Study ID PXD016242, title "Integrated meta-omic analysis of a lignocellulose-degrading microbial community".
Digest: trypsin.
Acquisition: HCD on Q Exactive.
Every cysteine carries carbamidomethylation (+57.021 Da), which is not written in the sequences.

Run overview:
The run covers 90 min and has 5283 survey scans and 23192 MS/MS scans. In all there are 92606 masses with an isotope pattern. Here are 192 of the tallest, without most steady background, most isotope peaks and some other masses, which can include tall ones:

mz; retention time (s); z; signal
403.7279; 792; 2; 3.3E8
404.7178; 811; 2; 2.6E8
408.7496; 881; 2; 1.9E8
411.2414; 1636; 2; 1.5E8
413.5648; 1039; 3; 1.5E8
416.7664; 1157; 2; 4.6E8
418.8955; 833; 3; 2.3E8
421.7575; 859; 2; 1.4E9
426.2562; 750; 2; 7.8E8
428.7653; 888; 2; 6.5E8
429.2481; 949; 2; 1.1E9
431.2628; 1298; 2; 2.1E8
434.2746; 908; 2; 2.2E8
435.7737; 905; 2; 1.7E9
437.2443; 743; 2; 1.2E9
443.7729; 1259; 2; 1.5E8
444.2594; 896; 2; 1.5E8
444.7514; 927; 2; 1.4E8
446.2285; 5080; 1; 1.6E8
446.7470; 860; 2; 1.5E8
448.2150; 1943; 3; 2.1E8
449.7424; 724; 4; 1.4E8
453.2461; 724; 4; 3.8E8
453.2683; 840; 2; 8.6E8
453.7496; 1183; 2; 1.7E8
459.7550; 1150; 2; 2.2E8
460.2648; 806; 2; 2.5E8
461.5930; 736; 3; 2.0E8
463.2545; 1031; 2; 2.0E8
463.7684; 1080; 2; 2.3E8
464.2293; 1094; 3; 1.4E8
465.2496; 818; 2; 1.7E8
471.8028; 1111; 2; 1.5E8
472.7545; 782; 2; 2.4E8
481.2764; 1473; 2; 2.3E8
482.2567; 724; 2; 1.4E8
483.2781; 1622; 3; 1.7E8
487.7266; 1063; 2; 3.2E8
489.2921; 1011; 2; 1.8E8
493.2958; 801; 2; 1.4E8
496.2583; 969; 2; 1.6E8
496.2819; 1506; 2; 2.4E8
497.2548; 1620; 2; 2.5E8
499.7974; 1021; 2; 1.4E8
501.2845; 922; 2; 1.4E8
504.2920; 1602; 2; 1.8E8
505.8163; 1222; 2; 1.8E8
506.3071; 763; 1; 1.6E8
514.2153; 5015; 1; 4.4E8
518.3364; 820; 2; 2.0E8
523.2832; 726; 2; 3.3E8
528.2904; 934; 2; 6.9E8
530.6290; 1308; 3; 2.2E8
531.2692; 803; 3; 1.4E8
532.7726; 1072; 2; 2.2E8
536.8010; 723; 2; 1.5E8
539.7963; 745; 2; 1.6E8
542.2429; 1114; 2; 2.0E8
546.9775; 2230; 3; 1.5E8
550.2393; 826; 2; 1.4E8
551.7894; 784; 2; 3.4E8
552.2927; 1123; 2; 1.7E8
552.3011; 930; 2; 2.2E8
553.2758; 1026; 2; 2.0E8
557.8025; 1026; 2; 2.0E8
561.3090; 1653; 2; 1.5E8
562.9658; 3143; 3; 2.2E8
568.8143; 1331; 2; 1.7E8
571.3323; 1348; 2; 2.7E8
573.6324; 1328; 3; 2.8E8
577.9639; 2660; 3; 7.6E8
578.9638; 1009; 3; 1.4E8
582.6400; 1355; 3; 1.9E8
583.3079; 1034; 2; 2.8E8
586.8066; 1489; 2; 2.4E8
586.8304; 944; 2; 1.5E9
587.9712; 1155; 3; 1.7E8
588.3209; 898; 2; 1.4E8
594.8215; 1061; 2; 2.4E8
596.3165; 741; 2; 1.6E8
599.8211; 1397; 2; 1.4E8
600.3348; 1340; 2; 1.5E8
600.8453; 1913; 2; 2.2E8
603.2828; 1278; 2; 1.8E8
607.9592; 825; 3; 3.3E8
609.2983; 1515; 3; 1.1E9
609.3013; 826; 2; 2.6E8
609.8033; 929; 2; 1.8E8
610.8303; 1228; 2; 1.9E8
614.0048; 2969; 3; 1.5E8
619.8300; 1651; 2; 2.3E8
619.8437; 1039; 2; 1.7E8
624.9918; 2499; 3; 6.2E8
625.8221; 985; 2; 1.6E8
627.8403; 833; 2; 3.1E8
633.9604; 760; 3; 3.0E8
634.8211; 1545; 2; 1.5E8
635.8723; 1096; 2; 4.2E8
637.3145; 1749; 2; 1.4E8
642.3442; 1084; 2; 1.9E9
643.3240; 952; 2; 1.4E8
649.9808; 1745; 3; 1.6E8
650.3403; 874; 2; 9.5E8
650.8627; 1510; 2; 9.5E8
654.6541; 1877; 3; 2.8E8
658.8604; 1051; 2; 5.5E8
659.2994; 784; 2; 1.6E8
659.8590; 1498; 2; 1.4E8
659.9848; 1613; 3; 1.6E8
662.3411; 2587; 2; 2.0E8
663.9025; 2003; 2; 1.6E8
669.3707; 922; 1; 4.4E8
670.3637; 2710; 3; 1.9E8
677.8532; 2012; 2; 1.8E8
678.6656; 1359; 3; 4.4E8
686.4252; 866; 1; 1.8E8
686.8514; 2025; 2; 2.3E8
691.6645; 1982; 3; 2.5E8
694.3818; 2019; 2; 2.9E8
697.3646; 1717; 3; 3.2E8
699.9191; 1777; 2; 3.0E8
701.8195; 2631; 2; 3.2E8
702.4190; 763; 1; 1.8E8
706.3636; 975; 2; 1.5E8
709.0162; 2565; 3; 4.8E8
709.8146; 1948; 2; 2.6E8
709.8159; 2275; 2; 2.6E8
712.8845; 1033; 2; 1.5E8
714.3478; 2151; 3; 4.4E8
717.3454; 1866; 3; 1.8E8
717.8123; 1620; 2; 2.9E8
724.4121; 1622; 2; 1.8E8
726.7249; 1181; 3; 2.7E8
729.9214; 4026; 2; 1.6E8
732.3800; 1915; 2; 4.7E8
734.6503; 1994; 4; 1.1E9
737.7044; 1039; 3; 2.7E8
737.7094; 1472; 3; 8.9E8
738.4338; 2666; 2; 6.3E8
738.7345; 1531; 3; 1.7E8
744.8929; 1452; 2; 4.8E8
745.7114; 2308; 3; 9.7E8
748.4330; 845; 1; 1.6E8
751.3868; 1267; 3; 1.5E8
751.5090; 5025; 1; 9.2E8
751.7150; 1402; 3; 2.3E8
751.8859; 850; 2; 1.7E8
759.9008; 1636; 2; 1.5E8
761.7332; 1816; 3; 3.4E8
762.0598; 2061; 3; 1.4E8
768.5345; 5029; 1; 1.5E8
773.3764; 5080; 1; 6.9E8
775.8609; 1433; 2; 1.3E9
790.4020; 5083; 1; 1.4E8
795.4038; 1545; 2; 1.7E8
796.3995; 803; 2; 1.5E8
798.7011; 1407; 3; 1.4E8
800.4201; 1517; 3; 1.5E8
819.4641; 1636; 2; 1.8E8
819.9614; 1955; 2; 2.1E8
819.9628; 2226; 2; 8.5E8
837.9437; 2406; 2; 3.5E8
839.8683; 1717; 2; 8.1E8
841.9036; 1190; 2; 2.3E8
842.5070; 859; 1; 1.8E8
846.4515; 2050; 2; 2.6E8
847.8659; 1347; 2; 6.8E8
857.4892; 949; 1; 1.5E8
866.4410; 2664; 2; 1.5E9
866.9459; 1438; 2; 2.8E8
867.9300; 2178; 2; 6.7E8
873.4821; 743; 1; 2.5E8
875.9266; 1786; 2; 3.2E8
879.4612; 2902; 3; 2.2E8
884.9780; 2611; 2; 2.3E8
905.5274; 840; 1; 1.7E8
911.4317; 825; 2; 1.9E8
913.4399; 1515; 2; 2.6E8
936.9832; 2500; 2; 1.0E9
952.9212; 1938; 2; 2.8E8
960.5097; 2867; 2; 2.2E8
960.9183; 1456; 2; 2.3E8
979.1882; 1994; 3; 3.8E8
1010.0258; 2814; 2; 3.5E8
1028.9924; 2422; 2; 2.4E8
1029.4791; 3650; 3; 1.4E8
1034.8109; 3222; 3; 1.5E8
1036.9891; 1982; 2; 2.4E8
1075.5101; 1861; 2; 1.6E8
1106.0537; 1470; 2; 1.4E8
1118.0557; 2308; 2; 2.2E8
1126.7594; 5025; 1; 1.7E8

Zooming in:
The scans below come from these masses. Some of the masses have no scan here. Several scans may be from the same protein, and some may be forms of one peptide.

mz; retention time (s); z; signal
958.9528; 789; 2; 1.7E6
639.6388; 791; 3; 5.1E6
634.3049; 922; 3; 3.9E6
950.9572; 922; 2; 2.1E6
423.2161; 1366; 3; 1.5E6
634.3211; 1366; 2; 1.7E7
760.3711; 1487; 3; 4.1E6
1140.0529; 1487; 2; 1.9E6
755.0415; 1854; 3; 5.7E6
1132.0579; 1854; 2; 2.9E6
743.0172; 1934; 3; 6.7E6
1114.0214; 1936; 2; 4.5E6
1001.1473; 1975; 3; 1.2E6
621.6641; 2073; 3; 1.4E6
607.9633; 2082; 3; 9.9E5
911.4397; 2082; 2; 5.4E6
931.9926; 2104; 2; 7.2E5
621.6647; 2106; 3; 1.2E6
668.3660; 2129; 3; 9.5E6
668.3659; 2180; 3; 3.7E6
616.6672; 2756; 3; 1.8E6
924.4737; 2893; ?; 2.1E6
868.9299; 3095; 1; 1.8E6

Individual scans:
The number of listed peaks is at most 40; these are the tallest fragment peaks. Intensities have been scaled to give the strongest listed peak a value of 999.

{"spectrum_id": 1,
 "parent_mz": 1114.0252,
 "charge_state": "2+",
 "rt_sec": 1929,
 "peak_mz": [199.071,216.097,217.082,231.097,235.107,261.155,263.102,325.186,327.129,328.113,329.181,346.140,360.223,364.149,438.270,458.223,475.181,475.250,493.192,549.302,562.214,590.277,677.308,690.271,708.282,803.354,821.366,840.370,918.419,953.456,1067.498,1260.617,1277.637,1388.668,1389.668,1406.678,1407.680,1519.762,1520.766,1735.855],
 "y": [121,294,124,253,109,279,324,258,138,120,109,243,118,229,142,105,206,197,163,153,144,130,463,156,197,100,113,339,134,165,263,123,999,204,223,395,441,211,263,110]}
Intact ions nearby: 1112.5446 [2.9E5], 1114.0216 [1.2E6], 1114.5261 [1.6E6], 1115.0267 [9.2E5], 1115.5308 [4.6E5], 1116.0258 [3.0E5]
First choice: FDTESQIEPINLYSDDVNK
Chance of being right: 0.99
Protein: Flagellar hook protein FlgE (Cthe_0474, A3DCN3, Acetivibrio thermocellus)
Annotated peaks: {"261.155": "y2", "360.223": "y3", "475.250": "y4", "590.277": "y5", "677.308": "y6", "840.370": "y7", "953.456": "y8", "1067.498": "y9", "1277.637": "y11", "1406.678": "y12", "1519.762": "y13", "263.102": "b2", "364.149": "b3", "493.192": "b4", "708.282": "b6", "821.366": "b7", "458.223": "y4-NH3", "1260.617": "y11-NH3", "1388.668": "y12-H2O", "346.140": "b3-H2O", "475.181": "b4-H2O", "562.214": "b5-H2O", "690.271": "b6-H2O", "803.354": "b7-H2O", "235.107": "a2", "199.071": "internal DT-H2O", "216.097": "internal SQ", "217.082": "internal DT", "231.097": "internal TE", "325.186": "internal PIN", "329.181": "internal SQI", "438.270": "internal PINL", "1389.668": "y12-H2O 13C", "1407.680": "y12 13C", "1520.766": "y13 13C"}

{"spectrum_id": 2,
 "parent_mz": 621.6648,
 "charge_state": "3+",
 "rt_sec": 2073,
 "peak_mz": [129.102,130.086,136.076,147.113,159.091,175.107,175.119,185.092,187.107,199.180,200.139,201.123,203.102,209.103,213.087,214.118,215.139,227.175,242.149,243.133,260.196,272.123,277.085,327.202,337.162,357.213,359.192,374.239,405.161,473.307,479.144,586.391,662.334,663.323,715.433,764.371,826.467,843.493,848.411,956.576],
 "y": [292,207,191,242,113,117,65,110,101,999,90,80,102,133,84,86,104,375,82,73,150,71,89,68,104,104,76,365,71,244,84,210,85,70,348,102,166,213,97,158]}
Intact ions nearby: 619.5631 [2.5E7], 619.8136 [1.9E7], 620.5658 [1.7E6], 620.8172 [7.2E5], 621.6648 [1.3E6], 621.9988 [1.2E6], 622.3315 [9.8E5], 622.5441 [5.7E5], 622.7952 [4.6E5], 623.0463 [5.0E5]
First choice: IITTSDEM[+15.9949]LQELVNLK
Chance of being right: 0.95
Protein: Flagellar hook protein FlgE (Cthe_0474, A3DCN3, Acetivibrio thermocellus)
Annotated peaks: {"147.113": "y1", "260.196": "y2", "374.239": "y3", "473.307": "y4", "586.391": "y5", "715.433": "y6", "843.493": "y7", "956.576": "y8", "227.175": "b2", "129.102": "y1-H2O", "130.086": "y1-NH3", "357.213": "y3-NH3", "826.467": "y7-NH3", "199.180": "a2", "175.107": "internal TT-CO", "185.092": "internal TT-H2O", "203.102": "internal TT", "214.118": "internal VN", "215.139": "internal IT", "242.149": "internal LQ", "243.133": "internal EL", "277.085": "internal EM[+15.9949]", "327.202": "internal LVN", "405.161": "internal TTSD", "479.144": "internal SDEM[+15.9949]"}

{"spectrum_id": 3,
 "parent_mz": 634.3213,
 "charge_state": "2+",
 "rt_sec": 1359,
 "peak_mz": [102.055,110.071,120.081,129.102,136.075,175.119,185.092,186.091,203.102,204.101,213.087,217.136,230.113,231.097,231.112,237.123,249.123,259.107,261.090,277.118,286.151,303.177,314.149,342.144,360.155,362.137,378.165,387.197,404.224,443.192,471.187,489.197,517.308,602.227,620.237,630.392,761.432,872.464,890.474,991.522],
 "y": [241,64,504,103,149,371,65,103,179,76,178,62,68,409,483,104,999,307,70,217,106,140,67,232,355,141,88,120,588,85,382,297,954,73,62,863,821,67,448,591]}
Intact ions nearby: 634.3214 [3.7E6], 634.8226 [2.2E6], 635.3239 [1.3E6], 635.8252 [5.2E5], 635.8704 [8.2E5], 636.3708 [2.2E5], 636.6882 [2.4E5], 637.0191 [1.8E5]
First choice: EFTEMIITQR
Chance of being right: 0.99
Protein: Flagellar hook protein FlgE (Cthe_0474, A3DCN3, Acetivibrio thermocellus)
Annotated peaks: {"175.119": "y1", "303.177": "y2", "404.224": "y3", "517.308": "y4", "630.392": "y5", "761.432": "y6", "890.474": "y7", "991.522": "y8", "277.118": "b2", "378.165": "b3", "286.151": "y2-NH3", "387.197": "y3-NH3", "872.464": "y7-H2O", "259.107": "b2-H2O", "360.155": "b3-H2O", "489.197": "b4-H2O", "620.237": "b5-H2O", "102.055": "a1", "249.123": "a2", "203.102": "internal TE-CO", "213.087": "internal TE-H2O", "230.113": "internal TQ", "231.097": "internal TE", "261.090": "internal EM", "362.137": "internal TEM", "120.081": "imm F"}

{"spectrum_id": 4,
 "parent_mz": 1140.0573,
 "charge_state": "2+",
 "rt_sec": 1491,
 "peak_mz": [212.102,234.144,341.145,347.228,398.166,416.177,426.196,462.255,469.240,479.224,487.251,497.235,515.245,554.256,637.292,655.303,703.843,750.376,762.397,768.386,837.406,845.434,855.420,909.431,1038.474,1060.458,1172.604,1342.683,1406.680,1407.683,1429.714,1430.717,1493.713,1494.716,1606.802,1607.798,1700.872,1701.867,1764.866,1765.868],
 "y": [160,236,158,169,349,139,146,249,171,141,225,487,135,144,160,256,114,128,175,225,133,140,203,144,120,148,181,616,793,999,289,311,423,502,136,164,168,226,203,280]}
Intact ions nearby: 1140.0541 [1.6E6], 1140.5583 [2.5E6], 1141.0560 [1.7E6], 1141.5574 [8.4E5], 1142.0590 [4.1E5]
First choice: AGTEGVGTLSPGTLEM[+15.9949]SNVDLSK
Chance of being right: 0.99
Protein: Flagellar hook protein FlgE (Cthe_0474, A3DCN3, Acetivibrio thermocellus)
Annotated peaks: {"234.144": "y2", "347.228": "y3", "462.255": "y4", "762.397": "y7", "909.431": "y8", "1038.474": "y9", "1406.680": "y13", "703.843": "y13(2+)", "1493.713": "y14", "1606.802": "y15", "1764.866": "y17", "416.177": "b5", "515.245": "b6", "845.434": "y8-CH4SO", "1342.683": "y13-CH4SO", "1429.714": "y14-CH4SO", "1700.872": "y17-CH4SO", "212.102": "b3-H2O", "341.145": "b4-H2O", "398.166": "b5-H2O", "497.235": "b6-H2O", "554.256": "b7-H2O", "655.303": "b8-H2O", "768.386": "b9-H2O", "855.420": "b10-H2O", "487.251": "a6", "1407.683": "y13 13C", "1430.717": "y14-CH4SO 13C", "1494.716": "y14 13C", "1607.798": "y15 13C", "1701.867": "y17-CH4SO 13C", "1765.868": "y17 13C"}

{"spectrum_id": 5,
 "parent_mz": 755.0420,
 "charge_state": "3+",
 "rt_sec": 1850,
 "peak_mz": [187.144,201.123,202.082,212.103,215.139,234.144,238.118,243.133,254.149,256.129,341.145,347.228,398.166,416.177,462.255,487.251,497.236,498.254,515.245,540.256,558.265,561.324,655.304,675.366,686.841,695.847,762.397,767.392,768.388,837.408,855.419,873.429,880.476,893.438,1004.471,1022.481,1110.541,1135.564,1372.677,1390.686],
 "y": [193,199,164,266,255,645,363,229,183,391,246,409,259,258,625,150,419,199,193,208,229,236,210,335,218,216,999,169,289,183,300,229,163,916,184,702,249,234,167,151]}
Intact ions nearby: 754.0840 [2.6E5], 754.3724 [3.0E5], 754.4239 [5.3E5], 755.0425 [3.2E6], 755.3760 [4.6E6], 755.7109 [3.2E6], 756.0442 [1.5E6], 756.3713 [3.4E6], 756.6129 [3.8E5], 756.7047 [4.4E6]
Against scan 4, this peptide measures about 16.00 Da lighter. Shared peaks include that scan's b5, b6, y2, y3, y4 and y7. Shifted by that mass, divided by the ion's charge: scan 4's y8 to 893.438, y9 to 1022.481, y13 to 1390.686, y13(2+) to 695.847.
First choice: AGTEGVGTLSPGTLEMSNVDLSK
Chance of being right: 0.99
Protein: Flagellar hook protein FlgE (Cthe_0474, A3DCN3, Acetivibrio thermocellus)
Annotated peaks: {"234.144": "y2", "347.228": "y3", "462.255": "y4", "561.324": "y5", "675.366": "y6", "762.397": "y7", "893.438": "y8", "1022.481": "y9", "1135.564": "y10", "1390.686": "y13", "695.847": "y13(2+)", "416.177": "b5", "515.245": "b6", "873.429": "b10", "1004.471": "y9-H2O", "1372.677": "y13-H2O", "686.841": "y13-H2O(2+)", "212.103": "b3-H2O", "341.145": "b4-H2O", "398.166": "b5-H2O", "497.236": "b6-H2O", "655.304": "b8-H2O", "768.388": "b9-H2O", "855.419": "b10-H2O", "1110.541": "b13-H2O", "487.251": "a6", "187.144": "internal TL-CO", "201.123": "internal LS", "202.082": "internal SN", "215.139": "internal TL", "238.118": "internal PGT-H2O", "243.133": "internal LE", "256.129": "internal PGT", "498.254": "internal PGTLE"}

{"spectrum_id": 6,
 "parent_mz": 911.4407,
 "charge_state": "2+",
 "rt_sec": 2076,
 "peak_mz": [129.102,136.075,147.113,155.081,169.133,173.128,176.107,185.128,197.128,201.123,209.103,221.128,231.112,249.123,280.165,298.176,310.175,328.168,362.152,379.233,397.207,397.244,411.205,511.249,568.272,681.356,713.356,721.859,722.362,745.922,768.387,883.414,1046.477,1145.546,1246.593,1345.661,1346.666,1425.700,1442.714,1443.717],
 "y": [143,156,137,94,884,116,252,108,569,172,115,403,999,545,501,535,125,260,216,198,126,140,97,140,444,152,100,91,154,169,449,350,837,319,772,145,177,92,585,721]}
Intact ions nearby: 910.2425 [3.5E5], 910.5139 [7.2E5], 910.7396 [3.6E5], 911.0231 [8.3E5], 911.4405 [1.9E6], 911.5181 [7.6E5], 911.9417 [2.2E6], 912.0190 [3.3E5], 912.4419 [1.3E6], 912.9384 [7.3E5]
First choice: FTMPVTVYDSLGNSYK
Chance of being right: 0.99
Protein: Flagellar hook protein FlgE (Cthe_0474, A3DCN3, Acetivibrio thermocellus)
Annotated peaks: {"147.113": "y1", "310.175": "y2", "397.207": "y3", "511.249": "y4", "568.272": "y5", "681.356": "y6", "768.387": "y7", "883.414": "y8", "1046.477": "y9", "1145.546": "y10", "1246.593": "y11", "1345.661": "y12", "1442.714": "y13", "721.859": "y13(2+)", "249.123": "b2", "129.102": "y1-H2O", "231.112": "b2-H2O", "362.152": "b3-H2O", "221.128": "a2", "169.133": "internal PV-CO", "173.128": "internal VT-CO", "197.128": "internal PV", "201.123": "internal VT", "280.165": "internal PVT-H2O", "298.176": "internal PVT", "328.168": "internal MPV", "397.244": "internal PVTV", "136.075": "imm Y", "722.362": "y13(2+) 13C", "1346.666": "y12 13C", "1443.717": "y13 13C"}

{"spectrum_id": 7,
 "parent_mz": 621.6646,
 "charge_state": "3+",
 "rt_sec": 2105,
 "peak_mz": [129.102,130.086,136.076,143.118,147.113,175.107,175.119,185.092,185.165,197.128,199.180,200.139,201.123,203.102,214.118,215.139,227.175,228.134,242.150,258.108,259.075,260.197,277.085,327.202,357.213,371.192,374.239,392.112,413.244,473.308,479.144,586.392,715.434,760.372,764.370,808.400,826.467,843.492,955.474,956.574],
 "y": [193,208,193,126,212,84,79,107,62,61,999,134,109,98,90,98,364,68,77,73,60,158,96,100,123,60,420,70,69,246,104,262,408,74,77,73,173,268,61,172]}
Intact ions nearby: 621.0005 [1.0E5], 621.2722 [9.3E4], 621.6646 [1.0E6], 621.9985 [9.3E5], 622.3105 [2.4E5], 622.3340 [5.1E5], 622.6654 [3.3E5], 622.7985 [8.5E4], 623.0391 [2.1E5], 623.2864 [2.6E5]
Same precursor as scan 2. Shared peaks include that scan's y1, y2, y3, y4, y5, y6, y7 and y8.
First choice: IITTSDEM[+15.9949]LQELVNLK
Chance of being right: 0.95
Protein: Flagellar hook protein FlgE (Cthe_0474, A3DCN3, Acetivibrio thermocellus)
Annotated peaks: {"147.113": "y1", "260.197": "y2", "374.239": "y3", "473.308": "y4", "586.392": "y5", "715.434": "y6", "843.492": "y7", "956.574": "y8", "227.175": "b2", "760.372": "b7", "129.102": "y1-H2O", "130.086": "y1-NH3", "357.213": "y3-NH3", "826.467": "y7-NH3", "413.244": "y7-H2O(2+)", "199.180": "a2", "175.107": "internal TT-CO", "185.092": "internal TT-H2O", "197.128": "internal IT-H2O", "200.139": "internal NL-CO", "203.102": "internal TT", "214.118": "internal VN", "215.139": "internal IT", "228.134": "internal NL", "242.150": "internal LQ", "258.108": "internal QE", "259.075": "internal EM[+15.9949]-H2O", "277.085": "internal EM[+15.9949]", "327.202": "internal LVN", "371.192": "internal LQE", "392.112": "internal DEM[+15.9949]", "479.144": "internal SDEM[+15.9949]"}

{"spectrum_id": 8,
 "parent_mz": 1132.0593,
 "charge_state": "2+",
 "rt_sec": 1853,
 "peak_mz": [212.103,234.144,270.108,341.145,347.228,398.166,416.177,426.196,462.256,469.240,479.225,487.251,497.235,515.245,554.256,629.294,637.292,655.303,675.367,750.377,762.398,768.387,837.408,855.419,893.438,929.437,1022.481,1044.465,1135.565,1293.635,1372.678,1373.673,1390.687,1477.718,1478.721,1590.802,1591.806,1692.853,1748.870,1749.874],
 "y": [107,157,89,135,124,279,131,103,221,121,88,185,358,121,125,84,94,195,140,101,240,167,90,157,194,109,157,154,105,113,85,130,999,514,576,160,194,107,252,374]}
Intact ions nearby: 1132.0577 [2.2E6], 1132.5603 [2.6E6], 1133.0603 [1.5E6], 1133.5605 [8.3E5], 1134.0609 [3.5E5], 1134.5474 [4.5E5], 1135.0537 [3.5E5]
Same neutral mass as scan 5, at another charge and at about the same time. Shared peaks include that scan's y3, y4, y6, y7, y8, y9, y10 and y13.
First choice: AGTEGVGTLSPGTLEMSNVDLSK
Chance of being right: 0.99
Protein: Flagellar hook protein FlgE (Cthe_0474, A3DCN3, Acetivibrio thermocellus)
Annotated peaks: {"234.144": "y2", "347.228": "y3", "462.256": "y4", "675.367": "y6", "762.398": "y7", "893.438": "y8", "1022.481": "y9", "1135.565": "y10", "1293.635": "y12", "1390.687": "y13", "1477.718": "y14", "1590.802": "y15", "1748.870": "y17", "416.177": "b5", "515.245": "b6", "1372.678": "y13-H2O", "212.103": "b3-H2O", "341.145": "b4-H2O", "398.166": "b5-H2O", "497.235": "b6-H2O", "554.256": "b7-H2O", "655.303": "b8-H2O", "768.387": "b9-H2O", "855.419": "b10-H2O", "487.251": "a6", "629.294": "internal PGTLEM", "1373.673": "y13-H2O 13C", "1478.721": "y14 13C", "1591.806": "y15 13C", "1749.874": "y17 13C"}

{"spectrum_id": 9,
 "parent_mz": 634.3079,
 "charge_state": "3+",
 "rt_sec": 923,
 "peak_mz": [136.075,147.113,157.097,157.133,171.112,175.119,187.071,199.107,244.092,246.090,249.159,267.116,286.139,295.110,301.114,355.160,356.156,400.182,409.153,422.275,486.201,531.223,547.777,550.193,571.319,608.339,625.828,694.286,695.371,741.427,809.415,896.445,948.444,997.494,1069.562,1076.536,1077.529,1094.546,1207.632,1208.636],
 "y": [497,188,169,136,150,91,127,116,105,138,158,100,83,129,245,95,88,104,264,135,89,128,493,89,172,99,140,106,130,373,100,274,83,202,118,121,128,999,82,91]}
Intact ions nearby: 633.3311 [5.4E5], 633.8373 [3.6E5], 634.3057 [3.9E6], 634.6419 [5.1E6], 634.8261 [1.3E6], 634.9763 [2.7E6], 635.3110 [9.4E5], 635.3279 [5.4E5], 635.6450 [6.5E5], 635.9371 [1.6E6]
First choice: VGENMYIPTSNSGEFKK
Chance of being right: 0.99
Protein: Flagellar hook protein FlgE (Cthe_0474, A3DCN3, Acetivibrio thermocellus)
Annotated peaks: {"147.113": "y1", "422.275": "y3", "608.339": "y5", "695.371": "y6", "809.415": "y7", "896.445": "y8", "997.494": "y9", "1094.546": "y10", "547.777": "y10(2+)", "1207.632": "y11", "157.097": "b2", "286.139": "b3", "400.182": "b4", "531.223": "b5", "694.286": "b6", "1076.536": "y10-H2O", "1077.529": "y10-NH3", "171.112": "internal PT-CO", "187.071": "internal GE", "199.107": "internal PT", "244.092": "internal EN", "246.090": "internal NM", "267.116": "internal MY-CO", "295.110": "internal MY", "301.114": "internal GEN", "409.153": "internal NMY", "136.075": "imm Y", "1208.636": "y11 13C"}

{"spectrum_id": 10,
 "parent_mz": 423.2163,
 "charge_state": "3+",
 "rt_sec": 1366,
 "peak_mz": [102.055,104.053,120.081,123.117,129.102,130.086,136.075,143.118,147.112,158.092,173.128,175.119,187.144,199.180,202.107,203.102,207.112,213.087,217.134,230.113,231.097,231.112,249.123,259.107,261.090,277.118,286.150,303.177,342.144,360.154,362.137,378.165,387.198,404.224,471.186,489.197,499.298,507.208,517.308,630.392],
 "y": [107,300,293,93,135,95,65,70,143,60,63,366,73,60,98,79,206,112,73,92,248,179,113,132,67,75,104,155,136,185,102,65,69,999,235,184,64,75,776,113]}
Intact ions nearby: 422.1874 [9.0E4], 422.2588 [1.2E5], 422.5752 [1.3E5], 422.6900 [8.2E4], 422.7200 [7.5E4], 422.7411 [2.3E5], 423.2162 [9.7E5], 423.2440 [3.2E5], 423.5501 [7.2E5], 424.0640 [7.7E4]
Same neutral mass as scan 3, at another charge and at about the same time. Shared peaks include that scan's b2, b3, y1, y2, y3, y4 and y5.
First choice: EFTEMIITQR
Chance of being right: 0.99
Protein: Flagellar hook protein FlgE (Cthe_0474, A3DCN3, Acetivibrio thermocellus)
Annotated peaks: {"175.119": "y1", "303.177": "y2", "404.224": "y3", "517.308": "y4", "630.392": "y5", "277.118": "b2", "378.165": "b3", "507.208": "b4", "158.092": "y1-NH3", "286.150": "y2-NH3", "387.198": "y3-NH3", "499.298": "y4-H2O", "259.107": "b2-H2O", "360.154": "b3-H2O", "489.197": "b4-H2O", "102.055": "a1", "249.123": "a2", "203.102": "internal TE-CO", "213.087": "internal TE-H2O", "230.113": "internal TQ", "231.097": "internal TE", "261.090": "internal EM", "362.137": "internal TEM", "104.053": "imm M", "120.081": "imm F"}

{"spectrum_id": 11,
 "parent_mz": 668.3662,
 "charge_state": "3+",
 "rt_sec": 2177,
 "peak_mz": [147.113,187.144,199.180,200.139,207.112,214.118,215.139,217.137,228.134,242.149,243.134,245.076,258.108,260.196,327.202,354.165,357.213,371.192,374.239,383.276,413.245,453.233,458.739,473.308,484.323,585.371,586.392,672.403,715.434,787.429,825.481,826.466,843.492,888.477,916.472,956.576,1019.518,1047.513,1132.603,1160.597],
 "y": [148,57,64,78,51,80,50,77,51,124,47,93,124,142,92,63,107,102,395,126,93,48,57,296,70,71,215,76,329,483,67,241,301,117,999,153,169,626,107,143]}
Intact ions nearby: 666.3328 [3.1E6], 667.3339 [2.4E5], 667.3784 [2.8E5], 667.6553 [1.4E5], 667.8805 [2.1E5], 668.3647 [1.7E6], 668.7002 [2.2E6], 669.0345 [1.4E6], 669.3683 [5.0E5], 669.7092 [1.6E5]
Against scan 2, the neutral mass is about 140.10 Da heavier. The peaks in common include scan 2's y1, y2, y3, y4, y5, y6, y7 and y8.
First choice: RIITTSDEMLQELVNLK
Chance of being right: 0.90
Not ruled out: RIITTSDEMLQELVNIK (0.10)
The I/L forms fit the peaks equally well.
Protein: Flagellar hook protein FlgE (Cthe_0474, A3DCN3, Acetivibrio thermocellus)
Annotated peaks, assuming the first: {"147.113": "y1", "260.196": "y2", "374.239": "y3", "473.308": "y4", "586.392": "y5", "715.434": "y6", "843.492": "y7", "956.576": "y8", "383.276": "b3", "484.323": "b4", "585.371": "b5", "672.403": "b6", "787.429": "b7", "916.472": "b8", "458.739": "b8(2+)", "1047.513": "b9", "1160.597": "b10", "357.213": "y3-NH3", "825.481": "y7-H2O", "826.466": "y7-NH3", "413.245": "y7-H2O(2+)", "888.477": "a8", "1019.518": "a9", "1132.603": "a10", "187.144": "internal IT-CO", "200.139": "internal NL-CO", "214.118": "internal VN", "215.139": "internal IT", "228.134": "internal NL", "242.149": "internal LQ", "243.134": "internal EL", "245.076": "internal DE", "258.108": "internal QE", "327.202": "internal LVN", "371.192": "internal LQE"}

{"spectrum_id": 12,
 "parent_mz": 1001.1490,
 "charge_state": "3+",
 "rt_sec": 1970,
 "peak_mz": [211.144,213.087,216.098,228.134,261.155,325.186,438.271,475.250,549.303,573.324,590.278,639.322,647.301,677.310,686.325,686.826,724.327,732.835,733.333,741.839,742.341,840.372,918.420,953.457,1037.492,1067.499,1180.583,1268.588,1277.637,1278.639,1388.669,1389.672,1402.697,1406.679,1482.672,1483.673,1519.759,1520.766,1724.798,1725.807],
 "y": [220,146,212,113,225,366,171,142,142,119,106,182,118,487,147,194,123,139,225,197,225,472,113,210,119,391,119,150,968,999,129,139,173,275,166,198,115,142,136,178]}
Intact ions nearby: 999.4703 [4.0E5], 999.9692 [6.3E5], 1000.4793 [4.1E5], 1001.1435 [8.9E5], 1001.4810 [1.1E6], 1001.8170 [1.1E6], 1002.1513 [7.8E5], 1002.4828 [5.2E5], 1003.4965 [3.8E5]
Compared with scan 1, this peptide measures about 774.39 Da heavier. Shared peaks include scan 1's y5, y6, y7, y8, y9, y11, y12 and y13. Moved by the same mass: scan 1's b2 to 1037.492 (b9 here), b6 to 1482.672 (b13 here).
First choice: LPDGTYKFDTESQIEPINLYSDDVNK
Chance of being right: 0.99
Protein: Flagellar hook protein FlgE (Cthe_0474, A3DCN3, Acetivibrio thermocellus)
Annotated peaks: {"261.155": "y2", "475.250": "y4", "590.278": "y5", "677.310": "y6", "840.372": "y7", "953.457": "y8", "1067.499": "y9", "1180.583": "y10", "1277.637": "y11", "639.322": "y11(2+)", "1406.679": "y12", "1519.759": "y13", "211.144": "b2", "647.301": "b6", "1037.492": "b9", "1482.672": "b13", "741.839": "b13(2+)", "1724.798": "b15", "1388.669": "y12-H2O", "732.835": "b13-H2O(2+)", "733.333": "b13-NH3(2+)", "213.087": "internal PD", "216.098": "internal SQ", "228.134": "internal IN", "325.186": "internal PIN", "438.271": "internal PINL", "742.341": "b13(2+) 13C", "1278.639": "y11 13C", "1389.672": "y12-H2O 13C", "1483.673": "b13 13C", "1520.766": "y13 13C", "1725.807": "b15 13C"}

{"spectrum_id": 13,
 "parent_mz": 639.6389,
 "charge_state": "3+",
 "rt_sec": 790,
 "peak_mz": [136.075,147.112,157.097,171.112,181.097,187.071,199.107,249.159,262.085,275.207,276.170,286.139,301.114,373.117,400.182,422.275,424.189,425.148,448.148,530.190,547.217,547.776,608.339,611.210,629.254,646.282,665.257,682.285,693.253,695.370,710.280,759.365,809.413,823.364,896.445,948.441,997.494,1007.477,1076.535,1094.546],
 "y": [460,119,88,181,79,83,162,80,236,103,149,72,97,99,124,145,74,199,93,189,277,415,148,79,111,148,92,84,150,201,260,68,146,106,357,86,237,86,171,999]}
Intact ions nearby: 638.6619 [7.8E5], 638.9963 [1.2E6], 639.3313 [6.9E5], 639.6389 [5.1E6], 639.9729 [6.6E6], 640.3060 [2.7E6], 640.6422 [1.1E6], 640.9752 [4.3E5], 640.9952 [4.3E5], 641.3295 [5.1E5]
Against scan 9, this peptide measures about 15.99 Da heavier. The peaks in common include scan 9's y3, y5, y6, y7, y8, y9, y10 and y10(2+). Shifted by that mass: scan 9's b5 to 547.217, b6 to 710.280.
First choice: VGENM[+15.9949]YIPTSNSGEFKK
Chance of being right: 0.99
Protein: Flagellar hook protein FlgE (Cthe_0474, A3DCN3, Acetivibrio thermocellus)
Annotated peaks: {"147.112": "y1", "275.207": "y2", "422.275": "y3", "608.339": "y5", "695.370": "y6", "809.413": "y7", "896.445": "y8", "997.494": "y9", "1094.546": "y10", "547.776": "y10(2+)", "759.365": "y13(2+)", "157.097": "b2", "286.139": "b3", "400.182": "b4", "547.217": "b5", "710.280": "b6", "823.364": "b7", "1076.535": "y10-H2O", "530.190": "b5-NH3", "646.282": "b6-CH4SO", "693.253": "b6-NH3", "682.285": "a6", "171.112": "internal PT-CO", "181.097": "internal PT-H2O", "187.071": "internal GE", "199.107": "internal PT", "262.085": "internal NM[+15.9949]", "276.170": "internal FK", "301.114": "internal GEN", "424.189": "internal M[+15.9949]YI", "425.148": "internal NM[+15.9949]Y", "448.148": "internal GENM[+15.9949]", "136.075": "imm Y"}

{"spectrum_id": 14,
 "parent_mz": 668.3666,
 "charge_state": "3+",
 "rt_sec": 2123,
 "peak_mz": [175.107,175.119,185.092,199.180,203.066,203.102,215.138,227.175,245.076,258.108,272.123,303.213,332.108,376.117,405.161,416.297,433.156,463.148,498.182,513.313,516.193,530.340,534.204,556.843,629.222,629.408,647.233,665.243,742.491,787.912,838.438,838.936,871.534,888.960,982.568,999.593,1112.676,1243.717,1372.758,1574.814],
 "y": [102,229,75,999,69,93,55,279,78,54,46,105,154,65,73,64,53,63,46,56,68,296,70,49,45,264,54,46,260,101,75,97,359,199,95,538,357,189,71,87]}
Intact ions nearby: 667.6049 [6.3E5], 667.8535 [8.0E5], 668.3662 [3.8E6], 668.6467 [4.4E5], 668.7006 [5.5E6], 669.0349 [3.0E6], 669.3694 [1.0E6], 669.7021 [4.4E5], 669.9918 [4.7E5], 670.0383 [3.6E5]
First choice: IITTSDEMLQELVNLKR
Chance of being right: 0.95
Protein: Flagellar hook protein FlgE (Cthe_0474, A3DCN3, Acetivibrio thermocellus)
Annotated peaks: {"175.119": "y1", "303.213": "y2", "416.297": "y3", "530.340": "y4", "629.408": "y5", "742.491": "y6", "871.534": "y7", "999.593": "y8", "1112.676": "y9", "556.843": "y9(2+)", "1243.717": "y10", "1372.758": "y11", "1574.814": "y13", "787.912": "y13(2+)", "838.438": "y14(2+)", "888.960": "y15(2+)", "227.175": "b2", "513.313": "y4-NH3", "982.568": "y8-NH3", "199.180": "a2", "175.107": "internal TT-CO", "185.092": "internal TT-H2O", "203.066": "internal SD", "203.102": "internal TT", "215.138": "internal IT", "245.076": "internal DE", "258.108": "internal QE", "332.108": "internal SDE", "376.117": "internal DEM", "405.161": "internal TTSD", "433.156": "internal TSDE", "463.148": "internal SDEM", "838.936": "y14(2+) 13C"}

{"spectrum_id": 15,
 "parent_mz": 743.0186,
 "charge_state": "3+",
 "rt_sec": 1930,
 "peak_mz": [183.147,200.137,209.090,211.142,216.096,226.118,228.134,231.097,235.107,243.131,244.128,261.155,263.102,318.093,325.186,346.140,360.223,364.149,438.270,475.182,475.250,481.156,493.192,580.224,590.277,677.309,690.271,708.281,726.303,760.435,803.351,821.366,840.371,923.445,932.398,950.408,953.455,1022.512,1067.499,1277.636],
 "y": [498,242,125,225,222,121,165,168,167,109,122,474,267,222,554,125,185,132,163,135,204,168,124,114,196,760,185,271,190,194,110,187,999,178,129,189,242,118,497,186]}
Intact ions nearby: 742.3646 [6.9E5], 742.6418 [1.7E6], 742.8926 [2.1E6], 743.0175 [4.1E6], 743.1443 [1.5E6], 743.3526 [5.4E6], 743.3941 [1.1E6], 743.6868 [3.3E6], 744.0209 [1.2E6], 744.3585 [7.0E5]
Same neutral mass as scan 1, in a different charge state and at about the same time. The peaks in common include that scan's y3, y4, y5, y6, y7, y8, y9 and y11.
First choice: FDTESQIEPINLYSDDVNK
Chance of being right: 0.99
Protein: Flagellar hook protein FlgE (Cthe_0474, A3DCN3, Acetivibrio thermocellus)
Annotated peaks: {"261.155": "y2", "360.223": "y3", "475.250": "y4", "590.277": "y5", "677.309": "y6", "840.371": "y7", "953.455": "y8", "1067.499": "y9", "1277.636": "y11", "263.102": "b2", "364.149": "b3", "493.192": "b4", "580.224": "b5", "708.281": "b6", "821.366": "b7", "950.408": "b8", "244.128": "y2-NH3", "923.445": "y16-H2O(2+)", "346.140": "b3-H2O", "475.182": "b4-H2O", "690.271": "b6-H2O", "803.351": "b7-H2O", "932.398": "b8-H2O", "235.107": "a2", "183.147": "internal PI-CO", "200.137": "internal IN-CO", "211.142": "internal PI", "216.096": "internal SQ", "228.134": "internal IN", "231.097": "internal TE", "243.131": "internal IE", "318.093": "internal SDD", "325.186": "internal PIN", "438.270": "internal PINL", "481.156": "internal YSDD"}

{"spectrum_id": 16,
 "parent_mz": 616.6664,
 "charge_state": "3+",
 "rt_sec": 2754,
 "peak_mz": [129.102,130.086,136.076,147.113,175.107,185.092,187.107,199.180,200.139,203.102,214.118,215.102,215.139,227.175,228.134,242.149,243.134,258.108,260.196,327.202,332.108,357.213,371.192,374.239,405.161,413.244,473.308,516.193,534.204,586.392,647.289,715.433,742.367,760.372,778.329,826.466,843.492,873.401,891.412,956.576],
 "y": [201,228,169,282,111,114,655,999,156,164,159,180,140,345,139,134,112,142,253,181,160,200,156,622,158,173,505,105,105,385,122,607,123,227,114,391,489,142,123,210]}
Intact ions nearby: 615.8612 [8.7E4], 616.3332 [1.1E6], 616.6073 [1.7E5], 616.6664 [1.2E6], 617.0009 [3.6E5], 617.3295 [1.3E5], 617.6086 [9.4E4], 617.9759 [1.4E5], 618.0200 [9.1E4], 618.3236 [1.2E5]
First choice: IITTSDEMLQELVNLK picked at isotope +1
Chance of being right: 0.90
Not ruled out: IITTSDEMLQELVNIK picked at isotope +1 (0.10)
The I/L forms fit the peaks equally well.
Protein: Flagellar hook protein FlgE (Cthe_0474, A3DCN3, Acetivibrio thermocellus)
Annotated peaks, assuming the first: {"147.113": "y1", "260.196": "y2", "374.239": "y3", "473.308": "y4", "586.392": "y5", "715.433": "y6", "843.492": "y7", "956.576": "y8", "227.175": "b2", "760.372": "b7", "891.412": "b8", "129.102": "y1-H2O", "130.086": "y1-NH3", "357.213": "y3-NH3", "826.466": "y7-NH3", "413.244": "y7-H2O(2+)", "742.367": "b7-H2O", "873.401": "b8-H2O", "199.180": "a2", "175.107": "internal TT-CO", "185.092": "internal TT-H2O", "200.139": "internal NL-CO", "203.102": "internal TT", "214.118": "internal VN", "215.139": "internal IT", "228.134": "internal NL", "242.149": "internal LQ", "243.134": "internal EL", "258.108": "internal QE", "327.202": "internal LVN", "332.108": "internal SDE", "371.192": "internal LQE", "405.161": "internal TTSD"}

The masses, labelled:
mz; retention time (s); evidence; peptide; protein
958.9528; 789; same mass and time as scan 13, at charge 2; VGENM[+15.9949]YIPTSNSGEFKK; Flagellar hook protein FlgE (A3DCN3)
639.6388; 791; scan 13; VGENM[+15.9949]YIPTSNSGEFKK; Flagellar hook protein FlgE (A3DCN3)
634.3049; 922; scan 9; VGENMYIPTSNSGEFKK; Flagellar hook protein FlgE (A3DCN3)
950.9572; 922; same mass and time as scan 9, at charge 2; VGENMYIPTSNSGEFKK; Flagellar hook protein FlgE (A3DCN3)
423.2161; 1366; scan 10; EFTEMIITQR; Flagellar hook protein FlgE (A3DCN3)
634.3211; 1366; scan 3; EFTEMIITQR; Flagellar hook protein FlgE (A3DCN3)
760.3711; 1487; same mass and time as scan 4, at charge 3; AGTEGVGTLSPGTLEM[+15.9949]SNVDLSK; Flagellar hook protein FlgE (A3DCN3)
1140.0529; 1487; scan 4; AGTEGVGTLSPGTLEM[+15.9949]SNVDLSK; Flagellar hook protein FlgE (A3DCN3)
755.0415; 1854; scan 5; AGTEGVGTLSPGTLEMSNVDLSK; Flagellar hook protein FlgE (A3DCN3)
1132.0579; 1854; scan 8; AGTEGVGTLSPGTLEMSNVDLSK; Flagellar hook protein FlgE (A3DCN3)
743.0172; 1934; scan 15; FDTESQIEPINLYSDDVNK; Flagellar hook protein FlgE (A3DCN3)
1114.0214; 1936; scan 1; FDTESQIEPINLYSDDVNK; Flagellar hook protein FlgE (A3DCN3)
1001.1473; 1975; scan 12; LPDGTYKFDTESQIEPINLYSDDVNK; Flagellar hook protein FlgE (A3DCN3)
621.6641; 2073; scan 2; IITTSDEM[+15.9949]LQELVNLK; Flagellar hook protein FlgE (A3DCN3)
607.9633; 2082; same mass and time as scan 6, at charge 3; FTMPVTVYDSLGNSYK; Flagellar hook protein FlgE (A3DCN3)
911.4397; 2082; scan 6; FTMPVTVYDSLGNSYK; Flagellar hook protein FlgE (A3DCN3)
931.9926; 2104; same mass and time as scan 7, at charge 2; IITTSDEM[+15.9949]LQELVNLK; Flagellar hook protein FlgE (A3DCN3)
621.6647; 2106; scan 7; IITTSDEM[+15.9949]LQELVNLK; Flagellar hook protein FlgE (A3DCN3)
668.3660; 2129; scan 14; IITTSDEMLQELVNLKR; Flagellar hook protein FlgE (A3DCN3)
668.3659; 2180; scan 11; RIITTSDEMLQELVNLK; Flagellar hook protein FlgE (A3DCN3)
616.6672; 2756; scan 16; IITTSDEMLQELVNLK picked at isotope +1; Flagellar hook protein FlgE (A3DCN3)
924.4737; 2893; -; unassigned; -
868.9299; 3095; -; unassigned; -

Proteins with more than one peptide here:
- Scans 1, 2, 3, 4, 5, 6, 7, 8, 9, 10, 11, 12, 13, 14, 15 and 16: 9 peptides of Flagellar hook protein FlgE (Cthe_0474, A3DCN3, Acetivibrio thermocellus). These scans cover residues 147-172, 211-226, 364-380, 384-416 and 423-440 of its 440 residues.